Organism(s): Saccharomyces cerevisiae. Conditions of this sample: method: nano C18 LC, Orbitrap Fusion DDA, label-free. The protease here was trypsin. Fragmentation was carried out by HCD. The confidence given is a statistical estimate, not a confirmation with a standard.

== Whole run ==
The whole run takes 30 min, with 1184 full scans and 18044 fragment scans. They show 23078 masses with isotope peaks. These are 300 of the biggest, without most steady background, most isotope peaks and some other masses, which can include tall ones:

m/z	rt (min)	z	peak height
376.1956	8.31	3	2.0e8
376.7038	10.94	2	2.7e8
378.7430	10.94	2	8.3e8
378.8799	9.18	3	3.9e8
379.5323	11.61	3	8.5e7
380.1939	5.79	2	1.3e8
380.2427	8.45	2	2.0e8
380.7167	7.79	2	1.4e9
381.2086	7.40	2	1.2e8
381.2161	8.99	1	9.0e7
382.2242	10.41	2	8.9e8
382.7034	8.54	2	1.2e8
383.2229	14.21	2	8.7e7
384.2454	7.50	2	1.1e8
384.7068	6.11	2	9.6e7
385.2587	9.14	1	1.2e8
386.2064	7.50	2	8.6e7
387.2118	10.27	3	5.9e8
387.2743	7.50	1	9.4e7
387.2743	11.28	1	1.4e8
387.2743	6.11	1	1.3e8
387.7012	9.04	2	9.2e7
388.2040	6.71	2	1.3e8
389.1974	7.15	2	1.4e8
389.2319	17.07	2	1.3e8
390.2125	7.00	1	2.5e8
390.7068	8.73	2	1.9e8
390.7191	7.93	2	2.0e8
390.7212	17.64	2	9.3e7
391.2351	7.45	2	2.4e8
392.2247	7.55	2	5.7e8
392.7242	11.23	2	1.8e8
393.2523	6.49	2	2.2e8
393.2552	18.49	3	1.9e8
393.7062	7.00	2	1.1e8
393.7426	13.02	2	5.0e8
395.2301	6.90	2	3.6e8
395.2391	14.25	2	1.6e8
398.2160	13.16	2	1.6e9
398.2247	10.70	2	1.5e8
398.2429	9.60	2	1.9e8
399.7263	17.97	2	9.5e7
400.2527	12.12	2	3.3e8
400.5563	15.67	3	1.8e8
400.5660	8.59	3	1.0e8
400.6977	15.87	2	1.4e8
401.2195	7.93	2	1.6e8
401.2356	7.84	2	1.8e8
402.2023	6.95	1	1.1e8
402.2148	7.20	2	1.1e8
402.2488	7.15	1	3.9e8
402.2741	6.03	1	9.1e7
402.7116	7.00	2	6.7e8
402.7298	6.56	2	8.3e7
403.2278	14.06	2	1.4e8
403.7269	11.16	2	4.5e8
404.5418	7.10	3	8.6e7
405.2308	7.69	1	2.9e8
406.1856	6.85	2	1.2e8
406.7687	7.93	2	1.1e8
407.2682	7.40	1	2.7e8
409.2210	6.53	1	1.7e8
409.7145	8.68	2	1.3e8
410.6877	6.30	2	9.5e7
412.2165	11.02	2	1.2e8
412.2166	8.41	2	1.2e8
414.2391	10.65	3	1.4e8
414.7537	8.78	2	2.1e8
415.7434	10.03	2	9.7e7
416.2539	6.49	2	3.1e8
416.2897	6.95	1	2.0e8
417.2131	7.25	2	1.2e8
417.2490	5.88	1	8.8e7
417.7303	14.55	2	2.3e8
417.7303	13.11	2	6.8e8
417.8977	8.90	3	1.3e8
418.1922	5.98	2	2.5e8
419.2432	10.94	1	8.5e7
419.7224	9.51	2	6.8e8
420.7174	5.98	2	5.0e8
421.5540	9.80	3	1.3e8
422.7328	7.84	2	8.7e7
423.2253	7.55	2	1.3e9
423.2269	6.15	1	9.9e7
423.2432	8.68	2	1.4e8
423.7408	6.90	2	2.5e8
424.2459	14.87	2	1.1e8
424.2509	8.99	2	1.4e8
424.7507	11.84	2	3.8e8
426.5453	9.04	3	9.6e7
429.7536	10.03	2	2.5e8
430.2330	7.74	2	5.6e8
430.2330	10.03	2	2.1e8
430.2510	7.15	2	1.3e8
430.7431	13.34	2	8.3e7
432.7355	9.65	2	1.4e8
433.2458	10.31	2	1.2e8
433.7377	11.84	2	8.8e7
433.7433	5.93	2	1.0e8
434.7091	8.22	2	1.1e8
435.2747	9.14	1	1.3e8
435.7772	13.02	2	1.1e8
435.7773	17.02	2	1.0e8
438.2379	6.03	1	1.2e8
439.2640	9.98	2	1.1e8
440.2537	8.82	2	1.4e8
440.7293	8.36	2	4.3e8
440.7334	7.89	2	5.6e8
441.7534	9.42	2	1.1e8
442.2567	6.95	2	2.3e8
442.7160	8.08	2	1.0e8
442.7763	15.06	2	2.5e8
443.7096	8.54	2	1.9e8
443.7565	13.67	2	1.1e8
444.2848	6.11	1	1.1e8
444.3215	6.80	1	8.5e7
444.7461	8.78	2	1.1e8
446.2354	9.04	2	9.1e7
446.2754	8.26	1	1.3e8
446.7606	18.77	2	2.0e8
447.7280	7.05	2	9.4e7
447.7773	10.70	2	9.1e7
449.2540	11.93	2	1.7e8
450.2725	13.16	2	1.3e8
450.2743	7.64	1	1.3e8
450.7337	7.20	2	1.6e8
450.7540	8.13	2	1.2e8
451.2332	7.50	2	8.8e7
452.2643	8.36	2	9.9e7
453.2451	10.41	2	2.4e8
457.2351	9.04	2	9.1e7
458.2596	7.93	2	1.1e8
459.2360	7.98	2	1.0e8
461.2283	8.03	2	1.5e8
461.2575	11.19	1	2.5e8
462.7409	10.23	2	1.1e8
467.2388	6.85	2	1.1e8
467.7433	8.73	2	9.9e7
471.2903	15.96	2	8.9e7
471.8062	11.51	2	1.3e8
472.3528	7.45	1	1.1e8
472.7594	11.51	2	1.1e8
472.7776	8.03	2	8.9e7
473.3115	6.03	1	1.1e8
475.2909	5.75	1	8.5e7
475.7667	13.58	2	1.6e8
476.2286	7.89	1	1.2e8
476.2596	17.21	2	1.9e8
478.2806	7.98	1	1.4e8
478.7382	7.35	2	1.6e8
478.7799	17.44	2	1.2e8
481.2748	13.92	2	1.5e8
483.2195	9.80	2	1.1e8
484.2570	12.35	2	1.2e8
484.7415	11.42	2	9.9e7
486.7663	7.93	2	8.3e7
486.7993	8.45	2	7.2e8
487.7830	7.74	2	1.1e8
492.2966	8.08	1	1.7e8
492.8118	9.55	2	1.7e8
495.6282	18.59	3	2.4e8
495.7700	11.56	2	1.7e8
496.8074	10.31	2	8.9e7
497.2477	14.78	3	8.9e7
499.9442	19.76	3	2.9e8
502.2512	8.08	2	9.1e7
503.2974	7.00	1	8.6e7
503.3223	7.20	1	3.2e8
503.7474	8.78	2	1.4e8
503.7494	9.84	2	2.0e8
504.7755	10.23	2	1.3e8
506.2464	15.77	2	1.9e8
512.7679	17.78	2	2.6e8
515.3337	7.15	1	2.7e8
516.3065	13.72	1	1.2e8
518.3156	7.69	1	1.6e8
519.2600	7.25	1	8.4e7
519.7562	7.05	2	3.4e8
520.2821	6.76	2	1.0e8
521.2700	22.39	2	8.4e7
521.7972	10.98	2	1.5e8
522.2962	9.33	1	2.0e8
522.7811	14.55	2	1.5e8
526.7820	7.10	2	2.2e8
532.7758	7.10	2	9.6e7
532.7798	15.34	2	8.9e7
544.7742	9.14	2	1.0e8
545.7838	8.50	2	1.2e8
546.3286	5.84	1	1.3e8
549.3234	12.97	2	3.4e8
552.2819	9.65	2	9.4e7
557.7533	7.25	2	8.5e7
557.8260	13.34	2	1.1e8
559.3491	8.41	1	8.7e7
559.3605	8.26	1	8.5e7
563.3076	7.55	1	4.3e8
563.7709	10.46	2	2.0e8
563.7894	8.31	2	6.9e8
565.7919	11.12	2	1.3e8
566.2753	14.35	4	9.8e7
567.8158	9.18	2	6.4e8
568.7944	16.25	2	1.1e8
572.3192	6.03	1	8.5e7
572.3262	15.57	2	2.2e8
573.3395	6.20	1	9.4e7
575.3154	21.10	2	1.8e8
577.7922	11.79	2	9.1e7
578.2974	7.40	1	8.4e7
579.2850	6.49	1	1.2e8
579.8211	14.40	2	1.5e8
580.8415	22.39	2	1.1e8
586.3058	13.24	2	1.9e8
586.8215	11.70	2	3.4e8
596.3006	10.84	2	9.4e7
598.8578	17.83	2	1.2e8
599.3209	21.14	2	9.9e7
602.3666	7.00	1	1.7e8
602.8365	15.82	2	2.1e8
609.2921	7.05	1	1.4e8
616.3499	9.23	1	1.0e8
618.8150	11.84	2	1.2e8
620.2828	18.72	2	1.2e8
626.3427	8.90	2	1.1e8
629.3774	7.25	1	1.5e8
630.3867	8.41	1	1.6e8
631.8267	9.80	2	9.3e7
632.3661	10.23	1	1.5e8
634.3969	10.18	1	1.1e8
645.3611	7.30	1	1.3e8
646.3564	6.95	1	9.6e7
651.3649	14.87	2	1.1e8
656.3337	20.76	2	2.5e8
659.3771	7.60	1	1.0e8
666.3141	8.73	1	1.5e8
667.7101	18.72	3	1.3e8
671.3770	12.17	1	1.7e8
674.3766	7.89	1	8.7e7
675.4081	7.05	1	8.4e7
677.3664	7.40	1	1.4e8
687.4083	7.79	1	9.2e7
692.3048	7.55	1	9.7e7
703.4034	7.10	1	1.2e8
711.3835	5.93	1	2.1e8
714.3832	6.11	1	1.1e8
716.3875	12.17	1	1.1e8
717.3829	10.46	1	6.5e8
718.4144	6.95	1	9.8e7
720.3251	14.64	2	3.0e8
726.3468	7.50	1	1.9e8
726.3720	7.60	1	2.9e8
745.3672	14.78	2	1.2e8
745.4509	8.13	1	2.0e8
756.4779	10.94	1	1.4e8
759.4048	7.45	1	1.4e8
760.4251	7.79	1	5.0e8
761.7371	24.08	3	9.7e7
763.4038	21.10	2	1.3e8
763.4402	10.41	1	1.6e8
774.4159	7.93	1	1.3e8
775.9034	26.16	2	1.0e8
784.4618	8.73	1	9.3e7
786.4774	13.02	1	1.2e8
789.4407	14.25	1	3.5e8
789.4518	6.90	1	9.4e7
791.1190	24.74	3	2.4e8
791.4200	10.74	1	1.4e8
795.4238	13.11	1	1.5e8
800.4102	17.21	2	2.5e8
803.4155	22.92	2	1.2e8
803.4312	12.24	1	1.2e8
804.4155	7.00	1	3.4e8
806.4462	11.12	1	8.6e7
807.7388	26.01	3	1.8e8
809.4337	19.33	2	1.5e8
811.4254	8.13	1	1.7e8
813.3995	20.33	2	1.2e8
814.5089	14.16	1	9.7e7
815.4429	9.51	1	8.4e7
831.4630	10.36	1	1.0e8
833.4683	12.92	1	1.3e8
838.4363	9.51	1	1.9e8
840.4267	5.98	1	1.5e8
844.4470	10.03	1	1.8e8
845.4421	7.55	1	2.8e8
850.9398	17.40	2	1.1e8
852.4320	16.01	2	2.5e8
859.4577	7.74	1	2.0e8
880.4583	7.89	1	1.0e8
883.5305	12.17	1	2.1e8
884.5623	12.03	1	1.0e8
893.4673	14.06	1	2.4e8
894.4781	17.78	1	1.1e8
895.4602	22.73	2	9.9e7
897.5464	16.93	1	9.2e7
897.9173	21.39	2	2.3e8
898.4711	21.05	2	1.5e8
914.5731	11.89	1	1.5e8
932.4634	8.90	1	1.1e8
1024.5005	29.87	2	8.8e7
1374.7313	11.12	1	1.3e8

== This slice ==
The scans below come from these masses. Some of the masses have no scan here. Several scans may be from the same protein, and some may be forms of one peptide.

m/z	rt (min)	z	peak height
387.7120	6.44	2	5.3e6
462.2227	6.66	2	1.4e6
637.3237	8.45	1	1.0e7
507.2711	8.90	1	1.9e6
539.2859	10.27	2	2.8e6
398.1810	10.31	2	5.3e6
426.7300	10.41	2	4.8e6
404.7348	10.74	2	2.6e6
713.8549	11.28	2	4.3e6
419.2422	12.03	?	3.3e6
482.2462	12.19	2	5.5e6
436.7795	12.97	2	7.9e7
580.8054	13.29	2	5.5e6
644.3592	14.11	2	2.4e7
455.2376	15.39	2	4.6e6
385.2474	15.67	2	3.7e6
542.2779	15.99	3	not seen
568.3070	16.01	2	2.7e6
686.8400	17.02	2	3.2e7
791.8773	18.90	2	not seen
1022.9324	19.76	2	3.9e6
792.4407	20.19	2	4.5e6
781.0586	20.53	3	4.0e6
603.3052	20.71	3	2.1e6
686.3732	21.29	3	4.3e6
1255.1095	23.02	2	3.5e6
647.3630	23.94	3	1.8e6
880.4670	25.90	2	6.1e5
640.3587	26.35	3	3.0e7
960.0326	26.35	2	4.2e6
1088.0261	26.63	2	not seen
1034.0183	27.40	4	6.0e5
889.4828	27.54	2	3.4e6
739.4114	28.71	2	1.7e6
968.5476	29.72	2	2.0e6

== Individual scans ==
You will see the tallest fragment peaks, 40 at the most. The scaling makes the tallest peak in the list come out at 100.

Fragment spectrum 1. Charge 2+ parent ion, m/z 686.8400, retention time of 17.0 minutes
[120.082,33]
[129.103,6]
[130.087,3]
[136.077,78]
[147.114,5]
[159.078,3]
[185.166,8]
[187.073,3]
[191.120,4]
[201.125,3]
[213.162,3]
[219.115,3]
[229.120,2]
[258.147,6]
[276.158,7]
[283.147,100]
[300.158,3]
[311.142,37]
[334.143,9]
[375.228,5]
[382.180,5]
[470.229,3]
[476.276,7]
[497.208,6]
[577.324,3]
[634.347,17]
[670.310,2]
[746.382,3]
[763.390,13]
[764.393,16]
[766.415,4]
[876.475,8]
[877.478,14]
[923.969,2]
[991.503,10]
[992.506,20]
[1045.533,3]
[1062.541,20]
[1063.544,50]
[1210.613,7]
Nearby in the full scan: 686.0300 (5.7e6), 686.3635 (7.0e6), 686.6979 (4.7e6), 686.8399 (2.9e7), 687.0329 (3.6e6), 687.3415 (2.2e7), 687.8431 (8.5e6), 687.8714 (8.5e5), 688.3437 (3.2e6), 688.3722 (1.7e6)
Sequence: YFADLEGTTVEK - near certain
Peak identities:
imm F	120.08
y1-H2O	129.10
y1-NH3	130.09
imm Y	136.08
y1	147.11
int GT	159.08
int AD	187.07
int FA-CO	191.12
int TV	201.13
int FA	219.12
int DL	229.12
y2-H2O	258.15
y2	276.16
a2	283.15
int ADL	300.16
b2	311.14
int FAD	334.14
y3	375.23
b3	382.18
y4	476.28
b4	497.21
y5	577.32
y6	634.35
y7	763.39
y8	876.48
y9	991.50
y10	1062.54

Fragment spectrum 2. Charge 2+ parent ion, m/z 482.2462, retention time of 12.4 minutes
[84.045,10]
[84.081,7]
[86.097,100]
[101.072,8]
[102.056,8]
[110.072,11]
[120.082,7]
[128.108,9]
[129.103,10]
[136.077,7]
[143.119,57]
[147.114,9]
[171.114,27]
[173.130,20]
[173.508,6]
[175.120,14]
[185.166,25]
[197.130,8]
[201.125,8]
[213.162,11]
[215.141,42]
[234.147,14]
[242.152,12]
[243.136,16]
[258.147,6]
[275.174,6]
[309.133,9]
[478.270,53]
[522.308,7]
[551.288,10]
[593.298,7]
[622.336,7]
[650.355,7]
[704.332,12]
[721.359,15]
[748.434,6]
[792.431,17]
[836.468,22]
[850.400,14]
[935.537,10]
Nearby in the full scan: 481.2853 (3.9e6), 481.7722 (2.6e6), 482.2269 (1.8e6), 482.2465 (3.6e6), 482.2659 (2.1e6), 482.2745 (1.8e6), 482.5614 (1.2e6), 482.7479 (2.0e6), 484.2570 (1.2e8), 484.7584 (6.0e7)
Sequence: LEQDPFSK - near certain
Peak identities:
imm E-H2O	84.05
imm K-NH3	84.08
imm L/I	86.10
imm Q	101.07
imm E	102.06
imm F	120.08
y1-H2O	129.10
y1	147.11
a2	215.14
y2	234.15
b2	243.14
y4	478.27
y5	593.30
y6-NH3	704.33
y6	721.36
y7	850.40

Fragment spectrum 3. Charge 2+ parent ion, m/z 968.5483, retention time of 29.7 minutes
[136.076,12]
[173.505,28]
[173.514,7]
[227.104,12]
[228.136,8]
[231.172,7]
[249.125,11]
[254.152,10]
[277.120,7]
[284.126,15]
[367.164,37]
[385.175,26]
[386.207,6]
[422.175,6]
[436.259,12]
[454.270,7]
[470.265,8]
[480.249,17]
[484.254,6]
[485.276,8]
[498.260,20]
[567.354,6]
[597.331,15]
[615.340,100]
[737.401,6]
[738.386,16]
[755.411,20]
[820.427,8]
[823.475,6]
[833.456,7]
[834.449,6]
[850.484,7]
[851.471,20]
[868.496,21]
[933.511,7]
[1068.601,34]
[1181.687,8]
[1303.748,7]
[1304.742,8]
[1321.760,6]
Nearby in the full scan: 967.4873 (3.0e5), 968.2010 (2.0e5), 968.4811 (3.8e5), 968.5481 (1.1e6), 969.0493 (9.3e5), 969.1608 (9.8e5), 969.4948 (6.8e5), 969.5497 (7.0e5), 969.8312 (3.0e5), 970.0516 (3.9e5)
Sequence: ASLNVGNVLPLGSVPEGTIV - very likely
Peak identities:
int PE	227.10
int LN	228.14
y2	231.17
b3-H2O	254.15
int PEG	284.13
int PEGT	385.18
b4	386.21
int PLGSV	454.27
b5	485.28
int PEGTI	498.26
y6-H2O	597.33
y6	615.34
b8-H2O	737.40
b8-NH3	738.39
b8	755.41
b9-H2O	850.48
b9-NH3	851.47
b9	868.50
y11	1068.60
y12	1181.69
b14-H2O	1303.75
b14-NH3	1304.74
b14	1321.76

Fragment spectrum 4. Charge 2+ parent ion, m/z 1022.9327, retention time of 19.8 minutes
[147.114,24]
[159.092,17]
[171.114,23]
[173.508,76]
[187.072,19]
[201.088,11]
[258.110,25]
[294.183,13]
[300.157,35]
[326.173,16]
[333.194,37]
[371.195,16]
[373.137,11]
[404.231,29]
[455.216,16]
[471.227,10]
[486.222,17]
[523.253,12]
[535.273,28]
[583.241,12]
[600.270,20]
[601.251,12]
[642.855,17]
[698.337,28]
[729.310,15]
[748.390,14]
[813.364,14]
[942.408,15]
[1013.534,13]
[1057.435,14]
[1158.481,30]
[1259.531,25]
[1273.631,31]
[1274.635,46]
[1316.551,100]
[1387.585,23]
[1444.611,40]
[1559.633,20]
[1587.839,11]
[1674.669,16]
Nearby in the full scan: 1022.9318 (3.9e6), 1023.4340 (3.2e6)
Sequence: LGEADDGAGTTDEDYMAWK - near certain
Peak identities:
y1	147.11
imm W	159.09
b2	171.11
int GE	187.07
int EA	201.09
int GEA	258.11
b3	300.16
y2	333.19
b4	371.20
int GEAD	373.14
y3	404.23
b5	486.22
y4	535.27
b6-H2O	583.24
b6	601.25
y5	698.34
b8	729.31
y6	813.36
y7	942.41
y8	1057.44
y9	1158.48
y10	1259.53
y11	1316.55
y12	1387.59
y13	1444.61
y14	1559.63
y15	1674.67

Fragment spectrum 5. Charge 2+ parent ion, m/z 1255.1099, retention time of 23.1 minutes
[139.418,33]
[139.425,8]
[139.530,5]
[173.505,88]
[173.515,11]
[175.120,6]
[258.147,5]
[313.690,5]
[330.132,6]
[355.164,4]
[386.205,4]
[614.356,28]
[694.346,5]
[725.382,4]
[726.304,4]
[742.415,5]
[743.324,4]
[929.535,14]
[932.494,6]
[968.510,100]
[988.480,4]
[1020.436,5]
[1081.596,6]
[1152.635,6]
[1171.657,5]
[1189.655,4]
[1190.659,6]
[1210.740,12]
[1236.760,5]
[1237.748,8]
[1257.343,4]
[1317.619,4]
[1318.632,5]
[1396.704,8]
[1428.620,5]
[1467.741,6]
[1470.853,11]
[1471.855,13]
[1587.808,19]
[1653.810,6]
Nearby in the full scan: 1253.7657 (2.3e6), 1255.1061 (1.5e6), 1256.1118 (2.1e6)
Sequence: EEAIADNLDAAEDAIPEQPLEQK - very likely
Peak identities:
y2-NH3	258.15
b3	330.13
int PEQ	355.16
y3-H2O	386.21
y5	614.36
int PEQPLE	694.35
y6-NH3	725.38
b7-NH3	726.30
y6	742.42
b7	743.32
y8	968.51
y9	1081.60
y10	1152.64
y12	1396.70
b14	1428.62
y13	1467.74
y15	1653.81

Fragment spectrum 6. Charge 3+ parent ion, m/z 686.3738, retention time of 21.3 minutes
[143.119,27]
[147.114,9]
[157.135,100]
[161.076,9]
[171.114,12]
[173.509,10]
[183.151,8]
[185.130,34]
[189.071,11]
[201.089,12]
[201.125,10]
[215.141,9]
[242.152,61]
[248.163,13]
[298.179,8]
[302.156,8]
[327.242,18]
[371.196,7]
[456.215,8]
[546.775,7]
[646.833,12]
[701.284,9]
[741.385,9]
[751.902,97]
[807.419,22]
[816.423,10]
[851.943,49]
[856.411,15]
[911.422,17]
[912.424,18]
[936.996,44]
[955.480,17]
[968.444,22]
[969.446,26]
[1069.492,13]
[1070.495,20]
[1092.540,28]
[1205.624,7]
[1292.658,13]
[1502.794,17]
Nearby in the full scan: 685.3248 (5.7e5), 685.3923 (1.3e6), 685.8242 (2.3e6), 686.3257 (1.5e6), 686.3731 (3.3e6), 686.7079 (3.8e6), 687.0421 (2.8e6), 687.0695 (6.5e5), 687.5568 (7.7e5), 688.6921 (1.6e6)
Sequence: AIGIAEPLSLHVDTYGTATK - near certain
Peak identities:
int IG-CO	143.12
y1	147.11
a2	157.14
int IG	171.11
b2	185.13
int AE	201.09
int LS	201.13
b3	242.15
y2	248.16
int PLS	298.18
y7(2+)	371.20
y10(2+)	546.78
y12(2+)	646.83
y7	741.39
y14(2+)	751.90
y15-H2O(2+)	807.42
y15(2+)	816.42
y16(2+)	851.94
y8	856.41
y18(2+)	937.00
y9	955.48
y10	1092.54
y11	1205.62
y12	1292.66
y14	1502.79

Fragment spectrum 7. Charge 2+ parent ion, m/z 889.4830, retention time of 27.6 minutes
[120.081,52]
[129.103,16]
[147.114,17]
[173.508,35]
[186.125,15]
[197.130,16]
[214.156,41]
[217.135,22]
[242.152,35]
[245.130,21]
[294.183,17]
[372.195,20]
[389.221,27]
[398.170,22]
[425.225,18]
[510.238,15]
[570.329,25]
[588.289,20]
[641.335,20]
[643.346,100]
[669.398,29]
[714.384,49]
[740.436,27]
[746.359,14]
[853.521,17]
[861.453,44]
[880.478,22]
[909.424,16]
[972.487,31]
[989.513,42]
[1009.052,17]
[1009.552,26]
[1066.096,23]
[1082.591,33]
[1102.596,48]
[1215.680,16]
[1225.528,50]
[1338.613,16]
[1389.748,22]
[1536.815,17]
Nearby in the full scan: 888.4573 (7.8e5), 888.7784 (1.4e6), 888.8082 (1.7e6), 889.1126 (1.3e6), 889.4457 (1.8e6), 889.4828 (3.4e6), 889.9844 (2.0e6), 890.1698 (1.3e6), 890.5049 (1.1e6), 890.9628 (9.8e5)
Sequence: QLFSSLIQFAPNADVK - near certain
Peak identities:
imm F	120.08
y1-H2O	129.10
y1	147.11
a2	214.16
b2	242.15
b3-NH3	372.20
b3	389.22
int PNAD	398.17
y6	643.35
y7	714.38
y8	861.45
parent-H2O(2+)	880.48
y9-NH3	972.49
y9	989.51
y10	1102.60
y11	1215.68
y13	1389.75
y14	1536.82

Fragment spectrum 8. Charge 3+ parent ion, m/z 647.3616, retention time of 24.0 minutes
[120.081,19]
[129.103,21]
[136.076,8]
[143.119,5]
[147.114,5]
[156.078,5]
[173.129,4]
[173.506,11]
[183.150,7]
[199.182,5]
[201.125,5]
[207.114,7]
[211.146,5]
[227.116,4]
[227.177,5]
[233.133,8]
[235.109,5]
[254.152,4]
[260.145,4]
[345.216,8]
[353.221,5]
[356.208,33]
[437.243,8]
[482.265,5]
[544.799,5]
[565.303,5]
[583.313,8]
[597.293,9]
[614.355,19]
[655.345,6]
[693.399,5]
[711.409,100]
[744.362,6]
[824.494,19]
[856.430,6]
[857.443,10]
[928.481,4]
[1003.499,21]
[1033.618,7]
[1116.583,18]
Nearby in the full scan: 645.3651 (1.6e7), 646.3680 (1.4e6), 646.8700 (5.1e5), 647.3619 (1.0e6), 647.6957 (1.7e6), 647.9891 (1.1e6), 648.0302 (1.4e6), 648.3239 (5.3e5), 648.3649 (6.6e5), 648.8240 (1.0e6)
Sequence: MKPGVVEDFILPPEIQK - very likely
Peak identities:
imm F	120.08
y1-H2O	129.10
y1	147.11
int LP-CO	183.15
int IL-CO	199.18
int LP	211.15
int IL	227.18
int PGV	254.15
b2	260.15
int PGVV	353.22
y6(2+)	356.21
int LPPE	437.24
int PGVVE	482.27
int PPEIQ	565.30
int PGVVED	597.29
y5	614.36
b12-NH3(2+)	655.35
y6-H2O	693.40
y6	711.41
y7	824.49
b8	856.43
b9	1003.50
b10	1116.58

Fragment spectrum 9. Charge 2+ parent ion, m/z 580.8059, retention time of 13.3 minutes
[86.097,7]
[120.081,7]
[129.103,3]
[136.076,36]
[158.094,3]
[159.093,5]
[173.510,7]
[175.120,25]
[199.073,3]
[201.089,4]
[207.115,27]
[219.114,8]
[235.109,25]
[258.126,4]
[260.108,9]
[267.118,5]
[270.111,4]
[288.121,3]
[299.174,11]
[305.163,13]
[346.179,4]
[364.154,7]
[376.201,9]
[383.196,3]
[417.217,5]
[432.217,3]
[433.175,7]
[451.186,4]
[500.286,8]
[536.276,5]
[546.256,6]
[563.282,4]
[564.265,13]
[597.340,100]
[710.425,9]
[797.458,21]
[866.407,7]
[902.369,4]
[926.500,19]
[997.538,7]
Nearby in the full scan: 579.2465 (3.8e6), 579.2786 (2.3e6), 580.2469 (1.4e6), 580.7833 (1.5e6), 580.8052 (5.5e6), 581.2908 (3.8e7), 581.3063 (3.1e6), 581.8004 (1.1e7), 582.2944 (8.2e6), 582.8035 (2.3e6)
Sequence: YAESLPPVER - near certain
Peak identities:
imm L/I	86.10
imm Y	136.08
y1-NH3	158.09
y1	175.12
int AE	201.09
a2	207.12
b2	235.11
int AES-H2O	270.11
int AES	288.12
y5(2+)	299.17
b3	364.15
b4-H2O	433.18
b4	451.19
y4	500.29
a5	536.28
b5-H2O	546.26
b5	564.27
y5	597.34
y6	710.43
y7	797.46
y8	926.50
y9	997.54

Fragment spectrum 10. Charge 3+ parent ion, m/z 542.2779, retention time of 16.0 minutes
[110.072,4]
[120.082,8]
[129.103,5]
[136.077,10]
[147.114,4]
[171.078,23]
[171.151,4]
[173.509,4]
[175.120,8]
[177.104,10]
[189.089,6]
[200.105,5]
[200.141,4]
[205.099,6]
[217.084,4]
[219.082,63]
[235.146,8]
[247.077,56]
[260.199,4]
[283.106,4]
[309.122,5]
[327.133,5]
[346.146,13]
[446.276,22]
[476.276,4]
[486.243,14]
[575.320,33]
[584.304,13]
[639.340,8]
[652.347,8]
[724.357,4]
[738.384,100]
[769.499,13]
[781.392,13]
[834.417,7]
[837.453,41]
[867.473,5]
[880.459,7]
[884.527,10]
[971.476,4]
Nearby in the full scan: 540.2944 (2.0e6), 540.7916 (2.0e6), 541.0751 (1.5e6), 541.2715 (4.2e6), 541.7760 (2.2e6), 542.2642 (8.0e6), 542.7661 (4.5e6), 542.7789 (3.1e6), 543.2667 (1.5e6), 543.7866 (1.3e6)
Sequence: ETNLPVHYDLNGPR - likely
Peak identities:
imm H	110.07
imm Y	136.08
y1	175.12
b3-H2O	327.13
y8(2+)	486.24
y10(2+)	584.30
y7	834.42
y8	971.48

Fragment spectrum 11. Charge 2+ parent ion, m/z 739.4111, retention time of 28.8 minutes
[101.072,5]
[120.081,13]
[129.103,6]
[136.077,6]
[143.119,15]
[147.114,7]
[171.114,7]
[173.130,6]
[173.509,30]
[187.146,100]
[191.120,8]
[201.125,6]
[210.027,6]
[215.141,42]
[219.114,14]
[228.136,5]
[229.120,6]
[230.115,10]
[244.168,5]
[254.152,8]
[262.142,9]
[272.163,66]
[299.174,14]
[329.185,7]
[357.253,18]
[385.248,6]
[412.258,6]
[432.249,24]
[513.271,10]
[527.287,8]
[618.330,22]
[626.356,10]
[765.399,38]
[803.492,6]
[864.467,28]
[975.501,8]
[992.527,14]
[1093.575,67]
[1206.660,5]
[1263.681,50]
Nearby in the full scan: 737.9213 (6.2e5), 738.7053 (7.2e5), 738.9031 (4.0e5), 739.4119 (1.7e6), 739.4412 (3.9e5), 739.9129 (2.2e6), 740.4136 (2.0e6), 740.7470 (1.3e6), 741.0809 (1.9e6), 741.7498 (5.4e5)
Sequence: TLGITQVFWGLDK - near certain
Peak identities:
imm Q	101.07
imm F	120.08
y1-H2O	129.10
int LG-CO	143.12
y1	147.11
int LG	171.11
a2	187.15
int LD-CO	201.13
b2	215.14
int QV	228.14
int LD	229.12
int TQ	230.12
a3	244.17
b3-H2O	254.15
y2	262.14
b3	272.16
int TQV	329.19
a4	357.25
b4	385.25
y4	432.25
y5	618.33
y6	765.40
y7	864.47
y8-NH3	975.50
y8	992.53
y9	1093.58
y10	1206.66
y11	1263.68

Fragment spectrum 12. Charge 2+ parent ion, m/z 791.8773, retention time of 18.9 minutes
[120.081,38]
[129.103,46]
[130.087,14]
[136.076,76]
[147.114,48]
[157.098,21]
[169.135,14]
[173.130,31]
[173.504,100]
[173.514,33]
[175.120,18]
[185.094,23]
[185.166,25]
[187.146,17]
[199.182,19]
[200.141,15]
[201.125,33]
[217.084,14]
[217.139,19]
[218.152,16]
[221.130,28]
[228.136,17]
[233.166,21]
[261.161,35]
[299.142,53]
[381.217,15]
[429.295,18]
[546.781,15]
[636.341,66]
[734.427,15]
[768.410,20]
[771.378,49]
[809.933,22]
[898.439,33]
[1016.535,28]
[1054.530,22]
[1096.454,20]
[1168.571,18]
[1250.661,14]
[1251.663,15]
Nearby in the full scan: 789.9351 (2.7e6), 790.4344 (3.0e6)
Sequence: SPTENGVFDPASYAK - near certain
Peak identities:
imm F	120.08
y1-H2O	129.10
y1-NH3	130.09
imm Y	136.08
y1	147.11
a2	157.10
b2	185.09
y2-H2O	200.14
y2-NH3	201.13
y2	218.15
y3	381.22
y6	636.34
y8	898.44
y10	1054.53
y11	1168.57

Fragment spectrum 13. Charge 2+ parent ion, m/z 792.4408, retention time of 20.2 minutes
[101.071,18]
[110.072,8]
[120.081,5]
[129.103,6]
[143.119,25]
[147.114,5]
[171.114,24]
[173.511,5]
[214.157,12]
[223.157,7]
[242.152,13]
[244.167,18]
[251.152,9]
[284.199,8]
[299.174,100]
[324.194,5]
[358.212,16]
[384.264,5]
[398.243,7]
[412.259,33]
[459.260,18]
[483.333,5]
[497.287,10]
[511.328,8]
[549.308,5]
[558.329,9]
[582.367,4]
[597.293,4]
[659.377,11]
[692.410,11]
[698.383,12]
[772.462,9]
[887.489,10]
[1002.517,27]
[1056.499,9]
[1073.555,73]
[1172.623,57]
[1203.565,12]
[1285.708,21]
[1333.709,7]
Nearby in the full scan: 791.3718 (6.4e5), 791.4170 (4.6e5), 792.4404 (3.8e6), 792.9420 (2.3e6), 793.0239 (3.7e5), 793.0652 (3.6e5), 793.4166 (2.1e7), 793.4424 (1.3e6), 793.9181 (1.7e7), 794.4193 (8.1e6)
Sequence: GIQIVADDLTVTNPK - near certain
Peak identities:
imm Q	101.07
y1-H2O	129.10
a2	143.12
y1	147.11
b2	171.11
int IQ-CO	214.16
int IQ	242.15
y2	244.17
int IVA	284.20
b3	299.17
y3	358.21
a4	384.26
b4	412.26
y4	459.26
a5	483.33
b5	511.33
y5	558.33
b6	582.37
y6	659.38
y13-H2O(2+)	698.38
y7	772.46
y8	887.49
y9	1002.52
y10	1073.56
y11	1172.62
y12	1285.71

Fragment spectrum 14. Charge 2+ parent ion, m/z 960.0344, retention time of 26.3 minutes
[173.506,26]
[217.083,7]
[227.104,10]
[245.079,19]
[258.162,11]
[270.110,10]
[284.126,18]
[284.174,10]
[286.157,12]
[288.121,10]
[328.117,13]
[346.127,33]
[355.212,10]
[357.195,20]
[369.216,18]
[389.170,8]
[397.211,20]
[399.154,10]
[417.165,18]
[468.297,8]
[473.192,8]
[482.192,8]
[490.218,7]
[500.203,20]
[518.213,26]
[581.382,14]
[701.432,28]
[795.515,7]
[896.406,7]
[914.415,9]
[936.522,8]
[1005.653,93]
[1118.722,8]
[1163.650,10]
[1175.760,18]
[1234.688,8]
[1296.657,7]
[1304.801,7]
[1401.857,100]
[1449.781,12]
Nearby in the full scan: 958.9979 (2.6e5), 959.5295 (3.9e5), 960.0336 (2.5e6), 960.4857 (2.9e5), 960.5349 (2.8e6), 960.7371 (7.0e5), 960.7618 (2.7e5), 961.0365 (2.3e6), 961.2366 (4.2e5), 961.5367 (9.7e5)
Sequence: ATDETPEGLPLTILLAHK - near certain
Peak identities:
int TD	217.08
int PE	227.10
int DE	245.08
b3-H2O	270.11
int PEG	284.13
y2	284.17
b3	288.12
int TDE-H2O	328.12
int TDE	346.13
y3	355.21
a4	389.17
int PEGL	397.21
b4-H2O	399.15
b4	417.17
y4	468.30
a5	490.22
b5-H2O	500.20
b5	518.21
y5	581.38
y13(2+)	701.43
y7	795.52
b9-H2O	896.41
b9	914.42
y9	1005.65
y11	1175.76
y12	1304.80
y13	1401.86

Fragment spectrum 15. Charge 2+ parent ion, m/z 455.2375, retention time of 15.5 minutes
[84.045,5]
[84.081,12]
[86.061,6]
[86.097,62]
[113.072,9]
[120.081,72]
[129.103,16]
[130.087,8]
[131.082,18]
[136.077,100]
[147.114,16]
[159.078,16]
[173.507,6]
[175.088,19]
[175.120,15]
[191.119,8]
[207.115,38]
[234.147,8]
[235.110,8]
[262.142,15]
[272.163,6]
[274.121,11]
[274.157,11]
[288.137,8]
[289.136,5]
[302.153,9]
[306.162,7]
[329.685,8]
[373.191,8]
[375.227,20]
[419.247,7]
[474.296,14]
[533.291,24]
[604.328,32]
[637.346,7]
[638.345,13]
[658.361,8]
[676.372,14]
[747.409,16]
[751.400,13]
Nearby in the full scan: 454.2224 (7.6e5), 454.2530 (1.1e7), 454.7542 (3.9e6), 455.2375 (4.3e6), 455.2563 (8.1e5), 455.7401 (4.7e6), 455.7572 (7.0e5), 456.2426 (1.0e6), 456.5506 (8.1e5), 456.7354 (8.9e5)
Sequence: GTFANIMR - near certain
Peak identities:
imm L/I	86.10
imm F	120.08
a2	131.08
b2	159.08
y1	175.12
b3-H2O	288.14
y2-NH3	289.14
y2	306.16
y3	419.25
y4	533.29
y5	604.33
y6	751.40

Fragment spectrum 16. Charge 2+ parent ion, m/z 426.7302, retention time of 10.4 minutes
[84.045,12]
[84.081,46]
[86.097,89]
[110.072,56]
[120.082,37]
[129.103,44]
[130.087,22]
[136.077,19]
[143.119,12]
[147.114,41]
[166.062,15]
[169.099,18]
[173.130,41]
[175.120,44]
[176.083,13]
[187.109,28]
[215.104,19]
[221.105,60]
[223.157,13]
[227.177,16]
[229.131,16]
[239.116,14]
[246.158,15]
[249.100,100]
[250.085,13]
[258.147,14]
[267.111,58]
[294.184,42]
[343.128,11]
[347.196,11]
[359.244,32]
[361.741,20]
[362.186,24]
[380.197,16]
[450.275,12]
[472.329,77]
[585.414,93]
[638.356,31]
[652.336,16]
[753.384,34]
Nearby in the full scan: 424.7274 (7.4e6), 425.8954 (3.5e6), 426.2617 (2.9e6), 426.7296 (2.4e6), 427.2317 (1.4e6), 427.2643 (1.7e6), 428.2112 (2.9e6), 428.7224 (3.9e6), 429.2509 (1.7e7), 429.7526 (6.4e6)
Sequence: SLGEVGYK - likely; or SISDVFGK - long shot
The evidence is split between these peptides.
Peak identities for the leading candidate:
imm E-H2O	84.05
imm K-NH3	84.08
imm L/I	86.10
y1-H2O	129.10
y1-NH3	130.09
imm Y	136.08
y1	147.11
a2	173.13
b3	258.15
y6	652.34

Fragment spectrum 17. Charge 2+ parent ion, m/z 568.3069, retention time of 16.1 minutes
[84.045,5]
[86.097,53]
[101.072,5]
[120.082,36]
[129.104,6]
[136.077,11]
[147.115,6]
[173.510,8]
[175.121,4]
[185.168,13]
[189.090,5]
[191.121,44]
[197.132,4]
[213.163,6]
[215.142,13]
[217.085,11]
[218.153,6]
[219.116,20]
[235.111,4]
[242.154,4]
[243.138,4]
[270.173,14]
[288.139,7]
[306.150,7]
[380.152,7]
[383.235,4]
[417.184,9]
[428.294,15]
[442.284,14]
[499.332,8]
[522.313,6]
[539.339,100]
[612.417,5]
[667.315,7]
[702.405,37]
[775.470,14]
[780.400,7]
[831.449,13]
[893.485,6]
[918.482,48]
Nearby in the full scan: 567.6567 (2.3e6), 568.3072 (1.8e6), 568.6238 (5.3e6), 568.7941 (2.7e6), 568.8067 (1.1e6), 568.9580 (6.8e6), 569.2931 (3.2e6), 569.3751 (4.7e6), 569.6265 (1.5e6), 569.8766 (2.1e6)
Sequence: EILLNYGGEK - very likely
Peak identities:
imm E-H2O	84.05
imm L/I	86.10
y1-H2O	129.10
imm Y	136.08
y1	147.12
a2	215.14
b2	243.14
y6	667.32
y7	780.40
y8	893.49

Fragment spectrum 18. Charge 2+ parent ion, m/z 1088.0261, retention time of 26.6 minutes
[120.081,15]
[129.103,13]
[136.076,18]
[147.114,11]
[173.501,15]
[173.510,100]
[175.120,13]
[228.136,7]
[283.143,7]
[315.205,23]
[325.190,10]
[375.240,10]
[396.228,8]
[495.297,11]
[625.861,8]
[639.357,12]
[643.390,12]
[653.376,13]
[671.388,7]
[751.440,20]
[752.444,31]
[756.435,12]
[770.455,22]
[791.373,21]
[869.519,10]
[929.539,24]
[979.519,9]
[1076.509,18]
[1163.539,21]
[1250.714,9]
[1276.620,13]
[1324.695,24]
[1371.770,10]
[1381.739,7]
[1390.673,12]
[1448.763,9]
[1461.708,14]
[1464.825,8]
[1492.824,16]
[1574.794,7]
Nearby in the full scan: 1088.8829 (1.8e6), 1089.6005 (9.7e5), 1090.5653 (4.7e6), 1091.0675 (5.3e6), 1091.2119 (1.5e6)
Sequence: VNQSGDLANLSGLDWDDLSR - very likely
Peak identities:
y1	175.12
y3	375.24
y6	791.37
y9	1076.51
y10	1163.54
y11	1276.62
y12	1390.67
y13	1461.71
y14	1574.79

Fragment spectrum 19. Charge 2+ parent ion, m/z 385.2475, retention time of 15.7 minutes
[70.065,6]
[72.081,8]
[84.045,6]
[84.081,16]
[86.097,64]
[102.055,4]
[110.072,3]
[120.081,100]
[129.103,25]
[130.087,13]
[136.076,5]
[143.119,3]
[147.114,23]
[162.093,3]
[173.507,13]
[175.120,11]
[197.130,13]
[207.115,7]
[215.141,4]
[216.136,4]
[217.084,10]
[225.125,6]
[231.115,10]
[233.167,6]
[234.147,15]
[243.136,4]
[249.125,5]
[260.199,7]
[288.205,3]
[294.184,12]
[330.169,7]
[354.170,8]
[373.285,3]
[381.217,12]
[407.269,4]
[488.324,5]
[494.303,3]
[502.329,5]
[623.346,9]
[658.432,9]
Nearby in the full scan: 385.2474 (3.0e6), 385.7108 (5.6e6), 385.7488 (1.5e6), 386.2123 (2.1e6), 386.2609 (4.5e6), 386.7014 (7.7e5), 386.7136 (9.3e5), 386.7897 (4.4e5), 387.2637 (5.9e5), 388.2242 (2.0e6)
Sequence: PVAELLK - near certain
Peak identities:
imm P	70.07
imm V	72.08
imm E-H2O	84.05
imm K-NH3	84.08
imm L/I	86.10
imm E	102.06
y1-H2O	129.10
y1-NH3	130.09
y1	147.11
b2	197.13
y2	260.20
y3	373.29
y4	502.33

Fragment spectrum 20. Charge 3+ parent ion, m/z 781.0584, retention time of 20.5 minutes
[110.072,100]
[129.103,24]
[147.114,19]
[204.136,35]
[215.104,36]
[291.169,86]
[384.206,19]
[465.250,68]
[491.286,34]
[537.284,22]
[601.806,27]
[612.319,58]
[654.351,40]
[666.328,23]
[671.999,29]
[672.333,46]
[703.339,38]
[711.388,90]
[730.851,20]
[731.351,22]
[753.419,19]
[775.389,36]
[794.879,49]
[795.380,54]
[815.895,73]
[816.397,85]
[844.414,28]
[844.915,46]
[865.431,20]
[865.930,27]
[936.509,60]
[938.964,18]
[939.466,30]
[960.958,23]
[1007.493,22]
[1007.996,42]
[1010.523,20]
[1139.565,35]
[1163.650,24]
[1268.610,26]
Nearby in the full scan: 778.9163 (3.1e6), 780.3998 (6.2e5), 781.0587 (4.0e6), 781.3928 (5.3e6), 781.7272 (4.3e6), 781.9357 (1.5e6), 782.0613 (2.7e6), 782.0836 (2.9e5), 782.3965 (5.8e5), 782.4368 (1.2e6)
Sequence: (ac)-ATLHFVPQHEEEQVYSISGK - near certain
Peak identities:
imm H	110.07
y1-H2O	129.10
y1	147.11
y2	204.14
b2	215.10
y3	291.17
int HFV	384.21
b4	465.25
y5	491.29
b9(2+)	537.28
b10(2+)	601.81
b5	612.32
y6	654.35
b11(2+)	666.33
y17(3+)	672.00
y17(3+) iso1	672.33
y12(2+)	703.34
b6	711.39
b12(2+)	730.85
b12(2+) iso1	731.35
y7	753.42
parent-NH3(3+)	775.39
b13(2+)	794.88
b13(2+) iso1	795.38
y14(2+)	815.90
y14(2+) iso1	816.40
b14(2+)	844.41
b14(2+) iso1	844.92
y15(2+)	865.43
y15(2+) iso1	865.93
b8	936.51
y16(2+)	938.96
y16(2+) iso1	939.47
b16-NH3(2+)	960.96
y17(2+)	1007.49
y17(2+) iso1	1008.00
y9	1010.52
y10	1139.57
y11	1268.61

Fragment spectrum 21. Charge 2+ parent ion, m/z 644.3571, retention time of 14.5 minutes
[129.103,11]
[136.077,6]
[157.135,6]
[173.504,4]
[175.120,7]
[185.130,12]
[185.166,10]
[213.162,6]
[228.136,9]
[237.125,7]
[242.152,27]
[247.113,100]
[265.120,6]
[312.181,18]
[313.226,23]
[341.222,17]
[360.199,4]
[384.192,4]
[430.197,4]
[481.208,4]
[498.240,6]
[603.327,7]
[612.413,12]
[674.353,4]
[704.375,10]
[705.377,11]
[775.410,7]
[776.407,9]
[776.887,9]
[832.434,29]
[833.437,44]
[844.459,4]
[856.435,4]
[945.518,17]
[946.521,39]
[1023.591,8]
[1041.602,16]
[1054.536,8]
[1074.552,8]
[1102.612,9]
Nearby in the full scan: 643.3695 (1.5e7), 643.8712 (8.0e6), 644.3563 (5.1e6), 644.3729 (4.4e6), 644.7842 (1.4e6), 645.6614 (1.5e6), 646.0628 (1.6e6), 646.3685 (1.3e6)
Sequence: KVVITAPSSSAPM - toss-up
Peak identities:
y2	247.11
b6	612.41
b11-H2O	1023.59
b11	1041.60

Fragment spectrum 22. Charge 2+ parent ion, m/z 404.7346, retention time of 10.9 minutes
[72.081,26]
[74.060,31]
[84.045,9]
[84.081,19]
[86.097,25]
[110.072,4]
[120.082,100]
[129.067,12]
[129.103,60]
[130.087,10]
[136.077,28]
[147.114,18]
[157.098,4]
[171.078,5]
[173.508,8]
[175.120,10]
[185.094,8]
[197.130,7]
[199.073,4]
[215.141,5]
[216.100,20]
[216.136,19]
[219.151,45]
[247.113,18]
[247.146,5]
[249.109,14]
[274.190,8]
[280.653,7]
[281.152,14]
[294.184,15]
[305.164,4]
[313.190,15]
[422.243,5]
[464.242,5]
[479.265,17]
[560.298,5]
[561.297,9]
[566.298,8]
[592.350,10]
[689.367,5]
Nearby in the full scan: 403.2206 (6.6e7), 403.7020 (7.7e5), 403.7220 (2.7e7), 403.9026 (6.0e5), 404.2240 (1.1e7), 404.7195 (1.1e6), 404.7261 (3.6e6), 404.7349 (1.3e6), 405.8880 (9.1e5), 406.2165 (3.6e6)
Sequence: QAYVSLK - toss-up
Peak identities:
imm V	72.08
imm Q-NH3	84.05
imm K-NH3	84.08
imm L/I	86.10
y1-H2O	129.10
y1-NH3	130.09
imm Y	136.08
y1	147.11
y4-NH3(2+)	215.14

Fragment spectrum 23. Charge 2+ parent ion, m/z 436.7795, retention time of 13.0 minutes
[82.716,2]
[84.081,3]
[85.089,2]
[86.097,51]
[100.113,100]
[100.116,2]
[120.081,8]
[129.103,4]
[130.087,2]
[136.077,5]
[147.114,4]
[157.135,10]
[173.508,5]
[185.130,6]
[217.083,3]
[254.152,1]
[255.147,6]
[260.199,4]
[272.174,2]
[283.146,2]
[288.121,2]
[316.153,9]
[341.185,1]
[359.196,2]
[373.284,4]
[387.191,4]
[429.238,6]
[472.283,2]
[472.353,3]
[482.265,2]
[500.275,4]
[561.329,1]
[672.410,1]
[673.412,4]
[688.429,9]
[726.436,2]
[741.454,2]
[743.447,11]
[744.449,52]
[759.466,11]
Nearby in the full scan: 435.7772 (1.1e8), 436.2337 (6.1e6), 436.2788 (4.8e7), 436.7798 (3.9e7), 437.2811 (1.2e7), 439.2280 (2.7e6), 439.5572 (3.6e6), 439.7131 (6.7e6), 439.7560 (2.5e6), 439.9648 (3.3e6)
Sequence: KEELLLK - very likely
Peak identities:
imm K-NH3	84.08
imm L/I	86.10
y1-H2O	129.10
y1-NH3	130.09
y1	147.11
y2	260.20
a3	359.20
y3	373.28
b3	387.19
a4	472.28
b4-H2O	482.27
b4	500.28
y6	744.45

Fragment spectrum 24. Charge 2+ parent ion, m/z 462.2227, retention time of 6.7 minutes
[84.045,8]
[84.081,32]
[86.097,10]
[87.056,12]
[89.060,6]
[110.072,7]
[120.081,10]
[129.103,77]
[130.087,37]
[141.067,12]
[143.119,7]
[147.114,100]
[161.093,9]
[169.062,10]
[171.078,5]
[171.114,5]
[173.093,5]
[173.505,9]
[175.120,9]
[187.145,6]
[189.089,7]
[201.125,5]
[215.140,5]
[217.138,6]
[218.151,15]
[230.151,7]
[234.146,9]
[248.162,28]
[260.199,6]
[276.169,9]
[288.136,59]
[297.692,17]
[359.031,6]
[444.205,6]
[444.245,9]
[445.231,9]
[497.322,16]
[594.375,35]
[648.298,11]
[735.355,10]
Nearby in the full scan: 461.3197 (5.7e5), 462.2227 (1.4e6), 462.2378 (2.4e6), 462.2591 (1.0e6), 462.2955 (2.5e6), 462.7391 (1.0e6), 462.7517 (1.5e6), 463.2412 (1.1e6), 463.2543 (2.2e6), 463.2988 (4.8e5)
Sequence: none found

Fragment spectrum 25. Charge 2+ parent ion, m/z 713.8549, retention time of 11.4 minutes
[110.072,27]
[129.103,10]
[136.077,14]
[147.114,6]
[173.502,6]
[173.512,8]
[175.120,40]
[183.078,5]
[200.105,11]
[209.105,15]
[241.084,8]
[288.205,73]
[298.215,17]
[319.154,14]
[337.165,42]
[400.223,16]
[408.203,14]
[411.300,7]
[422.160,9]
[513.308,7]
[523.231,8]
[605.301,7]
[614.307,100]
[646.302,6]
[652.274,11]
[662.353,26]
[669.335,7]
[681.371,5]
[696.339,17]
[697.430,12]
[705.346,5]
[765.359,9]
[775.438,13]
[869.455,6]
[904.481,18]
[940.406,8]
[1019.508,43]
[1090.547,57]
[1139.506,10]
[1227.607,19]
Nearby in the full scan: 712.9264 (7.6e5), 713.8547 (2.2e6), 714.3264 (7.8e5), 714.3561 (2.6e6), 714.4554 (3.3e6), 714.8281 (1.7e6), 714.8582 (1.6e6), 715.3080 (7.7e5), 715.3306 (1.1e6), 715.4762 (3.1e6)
Sequence: AQHADEISTADLR - near certain
Peak identities:
imm H	110.07
y1	175.12
b2-NH3	183.08
b2	200.11
int HA	209.11
y2	288.21
b3-H2O	319.15
b3	337.17
b4	408.20
b5	523.23
y11-H2O(2+)	605.30
y11(2+)	614.31
b6	652.27
y6	662.35
y12-H2O(2+)	669.34
parent-NH3(2+)	705.35
b7	765.36
y7	775.44
y8	904.48
y9	1019.51
y10	1090.55
b11	1139.51
y11	1227.61

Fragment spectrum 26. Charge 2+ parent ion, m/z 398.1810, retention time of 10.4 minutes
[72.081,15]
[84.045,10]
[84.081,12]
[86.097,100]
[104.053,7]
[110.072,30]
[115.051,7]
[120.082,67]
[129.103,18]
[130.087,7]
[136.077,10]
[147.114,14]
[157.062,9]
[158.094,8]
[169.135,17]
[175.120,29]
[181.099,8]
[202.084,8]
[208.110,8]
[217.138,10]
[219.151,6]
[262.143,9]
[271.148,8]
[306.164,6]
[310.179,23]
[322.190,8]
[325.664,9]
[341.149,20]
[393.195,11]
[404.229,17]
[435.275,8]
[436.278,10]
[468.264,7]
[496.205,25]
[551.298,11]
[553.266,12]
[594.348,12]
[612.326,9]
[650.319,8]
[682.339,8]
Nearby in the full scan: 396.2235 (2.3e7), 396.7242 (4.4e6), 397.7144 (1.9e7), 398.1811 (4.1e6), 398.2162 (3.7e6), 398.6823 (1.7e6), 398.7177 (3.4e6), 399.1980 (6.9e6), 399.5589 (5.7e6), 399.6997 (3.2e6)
Sequence: EGICSMR - very likely
Peak identities:
imm E-H2O	84.05
imm L/I	86.10
imm M	104.05
y1-NH3	158.09
y1	175.12
y2	306.16
y3	393.20
y4	496.21

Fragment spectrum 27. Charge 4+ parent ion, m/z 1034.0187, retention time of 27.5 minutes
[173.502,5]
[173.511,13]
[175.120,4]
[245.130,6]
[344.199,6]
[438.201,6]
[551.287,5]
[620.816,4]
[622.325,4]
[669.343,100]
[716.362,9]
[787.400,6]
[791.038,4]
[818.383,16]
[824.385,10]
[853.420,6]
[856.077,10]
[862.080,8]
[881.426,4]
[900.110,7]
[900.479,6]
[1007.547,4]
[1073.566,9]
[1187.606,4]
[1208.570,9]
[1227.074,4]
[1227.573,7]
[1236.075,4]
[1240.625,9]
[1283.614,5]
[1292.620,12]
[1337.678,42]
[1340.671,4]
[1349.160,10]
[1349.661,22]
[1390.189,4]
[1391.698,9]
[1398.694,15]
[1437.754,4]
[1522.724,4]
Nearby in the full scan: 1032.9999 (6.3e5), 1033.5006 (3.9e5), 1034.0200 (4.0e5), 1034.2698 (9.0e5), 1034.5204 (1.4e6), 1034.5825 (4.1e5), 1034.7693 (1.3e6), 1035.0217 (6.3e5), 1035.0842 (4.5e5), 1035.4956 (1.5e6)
Sequence: N(deam)GELVMHVVSEHVENAGVHSGDATLIVPPQDLAPETVDR - toss-up
Peak identities:
y1	175.12
int PPQD	438.20
int PPQDL	551.29
y11(2+)	620.82
int PPQDLA	622.33
y12(2+)	669.34
y6	716.36
y7	787.40
b24(3+)	824.39
b25(3+)	862.08
b8	881.43
y8	900.48
b24-H2O(2+)	1227.07
b24-H2O(2+) iso1	1227.57
b24(2+)	1236.08
y11	1240.63
b25-H2O(2+)	1283.61
b25(2+)	1292.62
y12	1337.68
b26(2+)	1349.16
b26(2+) iso1	1349.66
b27-NH3(2+)	1390.19
b27(2+)	1398.69

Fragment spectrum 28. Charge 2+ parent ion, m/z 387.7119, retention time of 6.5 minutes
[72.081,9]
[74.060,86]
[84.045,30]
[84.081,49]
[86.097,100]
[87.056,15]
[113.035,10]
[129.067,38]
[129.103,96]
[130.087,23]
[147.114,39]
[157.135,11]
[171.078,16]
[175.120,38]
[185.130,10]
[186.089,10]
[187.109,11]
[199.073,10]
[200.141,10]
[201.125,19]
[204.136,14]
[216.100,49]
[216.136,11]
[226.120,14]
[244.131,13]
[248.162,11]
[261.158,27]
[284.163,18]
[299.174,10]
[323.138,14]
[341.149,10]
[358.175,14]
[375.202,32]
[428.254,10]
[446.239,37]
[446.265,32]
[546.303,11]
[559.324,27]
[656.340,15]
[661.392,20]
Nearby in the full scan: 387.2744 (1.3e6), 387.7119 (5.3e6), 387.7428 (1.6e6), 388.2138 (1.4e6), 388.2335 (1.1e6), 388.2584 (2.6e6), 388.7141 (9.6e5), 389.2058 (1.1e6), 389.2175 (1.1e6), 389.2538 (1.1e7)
Sequence: TNLANNK - near certain
Peak identities:
a1	74.06
imm K-NH3	84.08
imm L/I	86.10
imm N	87.06
y1-H2O	129.10
y1-NH3	130.09
y1	147.11
int LA-CO	157.14
int LA	185.13
int AN	186.09
b2-NH3	199.07
b2	216.10
y2-NH3	244.13
y2	261.16
int NLA	299.17
y3-NH3	358.18
y3	375.20
y4	446.24
y5	559.32
y6-NH3	656.34

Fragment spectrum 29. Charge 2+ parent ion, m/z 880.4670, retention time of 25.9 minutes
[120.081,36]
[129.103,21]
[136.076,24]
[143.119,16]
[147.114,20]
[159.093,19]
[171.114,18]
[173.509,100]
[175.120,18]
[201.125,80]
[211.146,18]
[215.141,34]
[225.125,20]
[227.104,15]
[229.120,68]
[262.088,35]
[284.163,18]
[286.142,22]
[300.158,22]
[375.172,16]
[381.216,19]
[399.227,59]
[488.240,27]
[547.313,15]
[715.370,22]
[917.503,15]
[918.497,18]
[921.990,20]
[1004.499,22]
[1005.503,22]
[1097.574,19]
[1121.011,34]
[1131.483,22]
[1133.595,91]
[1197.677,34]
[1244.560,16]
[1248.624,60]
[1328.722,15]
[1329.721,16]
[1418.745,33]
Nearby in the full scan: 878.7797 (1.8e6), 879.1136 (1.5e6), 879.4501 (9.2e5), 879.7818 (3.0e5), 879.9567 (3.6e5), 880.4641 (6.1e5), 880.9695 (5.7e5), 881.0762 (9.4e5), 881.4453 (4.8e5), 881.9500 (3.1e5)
Sequence: EVIGIDPSSAMLSIAEK - very likely
Peak identities:
y1-H2O	129.10
y1	147.11
a2	201.13
b2	229.12
int GID	286.14
b4-H2O	381.22
b4	399.23
y5	547.31
y11	1133.60
y12	1248.62

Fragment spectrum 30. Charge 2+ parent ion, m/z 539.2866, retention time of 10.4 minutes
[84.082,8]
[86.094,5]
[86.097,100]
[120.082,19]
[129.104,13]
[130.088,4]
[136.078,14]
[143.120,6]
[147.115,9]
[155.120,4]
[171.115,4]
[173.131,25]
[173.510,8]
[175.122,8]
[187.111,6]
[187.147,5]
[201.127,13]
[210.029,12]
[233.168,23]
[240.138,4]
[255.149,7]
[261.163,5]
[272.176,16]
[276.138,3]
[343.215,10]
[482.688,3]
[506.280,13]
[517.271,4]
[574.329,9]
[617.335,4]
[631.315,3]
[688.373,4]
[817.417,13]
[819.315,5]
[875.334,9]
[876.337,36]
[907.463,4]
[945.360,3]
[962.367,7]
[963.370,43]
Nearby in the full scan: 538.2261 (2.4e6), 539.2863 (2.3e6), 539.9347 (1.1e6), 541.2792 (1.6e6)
Sequence: AVYINPSGEK - very likely
Peak identities:
imm K-NH3	84.08
imm L/I	86.10
y1-H2O	129.10
y1-NH3	130.09
imm Y	136.08
a2	143.12
y1	147.12
b2	171.12
y5	517.27
y6	631.32
y8	907.46

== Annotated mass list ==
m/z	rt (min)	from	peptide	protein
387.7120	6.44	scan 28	TNLANNK	GVP36
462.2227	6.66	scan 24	not assigned	-
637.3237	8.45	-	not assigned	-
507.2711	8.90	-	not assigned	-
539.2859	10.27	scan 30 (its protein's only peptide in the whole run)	AVYINPSGEK	BRR2 (rests on one peptide)
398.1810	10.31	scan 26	EGICSMR	BGL2
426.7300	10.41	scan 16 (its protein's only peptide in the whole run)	SLGEVGYK (uncertain)	GNP1, if the peptide is right (rests on one peptide)
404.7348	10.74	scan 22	QAYVSLK (uncertain)	GLC3, if the peptide is right
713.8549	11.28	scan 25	AQHADEISTADLR	SAM2
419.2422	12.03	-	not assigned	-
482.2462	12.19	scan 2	LEQDPFSK	SAM2
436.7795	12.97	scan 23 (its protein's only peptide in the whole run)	KEELLLK	GAL11 (rests on one peptide)
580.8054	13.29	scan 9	YAESLPPVER	PET10
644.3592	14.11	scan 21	KVVITAPSSSAPM (uncertain)	TDH1, if the peptide is right
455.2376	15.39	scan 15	GTFANIMR	AYR1
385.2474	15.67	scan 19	PVAELLK	ADE3
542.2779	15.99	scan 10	ETNLPVHYDLNGPR (uncertain)	NCP1, if the peptide is right
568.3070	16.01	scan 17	EILLNYGGEK	CRG1
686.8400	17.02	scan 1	YFADLEGTTVEK	HIS1
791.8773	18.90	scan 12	SPTENGVFDPASYAK	RPL22A
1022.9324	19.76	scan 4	LGEADDGAGTTDEDYMAWK	NCP1
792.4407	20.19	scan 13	GIQIVADDLTVTNPK	ENO1
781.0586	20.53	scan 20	(ac)-ATLHFVPQHEEEQVYSISGK	RNA1
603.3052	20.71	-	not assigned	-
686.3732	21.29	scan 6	AIGIAEPLSLHVDTYGTATK	SAM2 (or a close relative)
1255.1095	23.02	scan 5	EEAIADNLDAAEDAIPEQPLEQK	URA2
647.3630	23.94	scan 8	MKPGVVEDFILPPEIQK	QNS1
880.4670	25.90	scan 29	EVIGIDPSSAMLSIAEK	CRG1
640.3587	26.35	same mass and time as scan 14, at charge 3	ATDETPEGLPLTILLAHK	SAM2 (or a close relative)
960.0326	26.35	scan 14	ATDETPEGLPLTILLAHK	SAM2 (or a close relative)
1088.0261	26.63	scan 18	VNQSGDLANLSGLDWDDLSR	TPA1
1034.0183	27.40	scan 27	N(deam)GELVMHVVSEHVENAGVHSGDATLIVPPQDLAPETVDR (uncertain)	URA2, if the peptide is right
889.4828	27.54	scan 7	QLFSSLIQFAPNADVK	NCP1
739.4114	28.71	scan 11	TLGITQVFWGLDK	VMA1
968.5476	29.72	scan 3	ASLNVGNVLPLGSVPEGTIV	RPL2B

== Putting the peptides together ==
- Scans 2, 6, 14 and 25: 4 peptides of S-adenosylmethionine synthase 2 (SAM2, P19358). These scans cover residues 35-42, 131-148, 196-208 and 310-329 of its 384 residues. 2 of the peptides could also come from a close relative.
- Scans 4 and 7: 2 peptides of NADPH--cytochrome P450 reductase (NCP1, P16603). These scans cover residues 182-200 and 369-384 of its 691 residues. Scan 10 may belong here too.
- Scans 17 and 29: 2 peptides of Probable S-adenosylmethionine-dependent methyltransferase CRG1 (CRG1, P38892). These scans cover residues 62-78 and 178-187 of its 291 residues.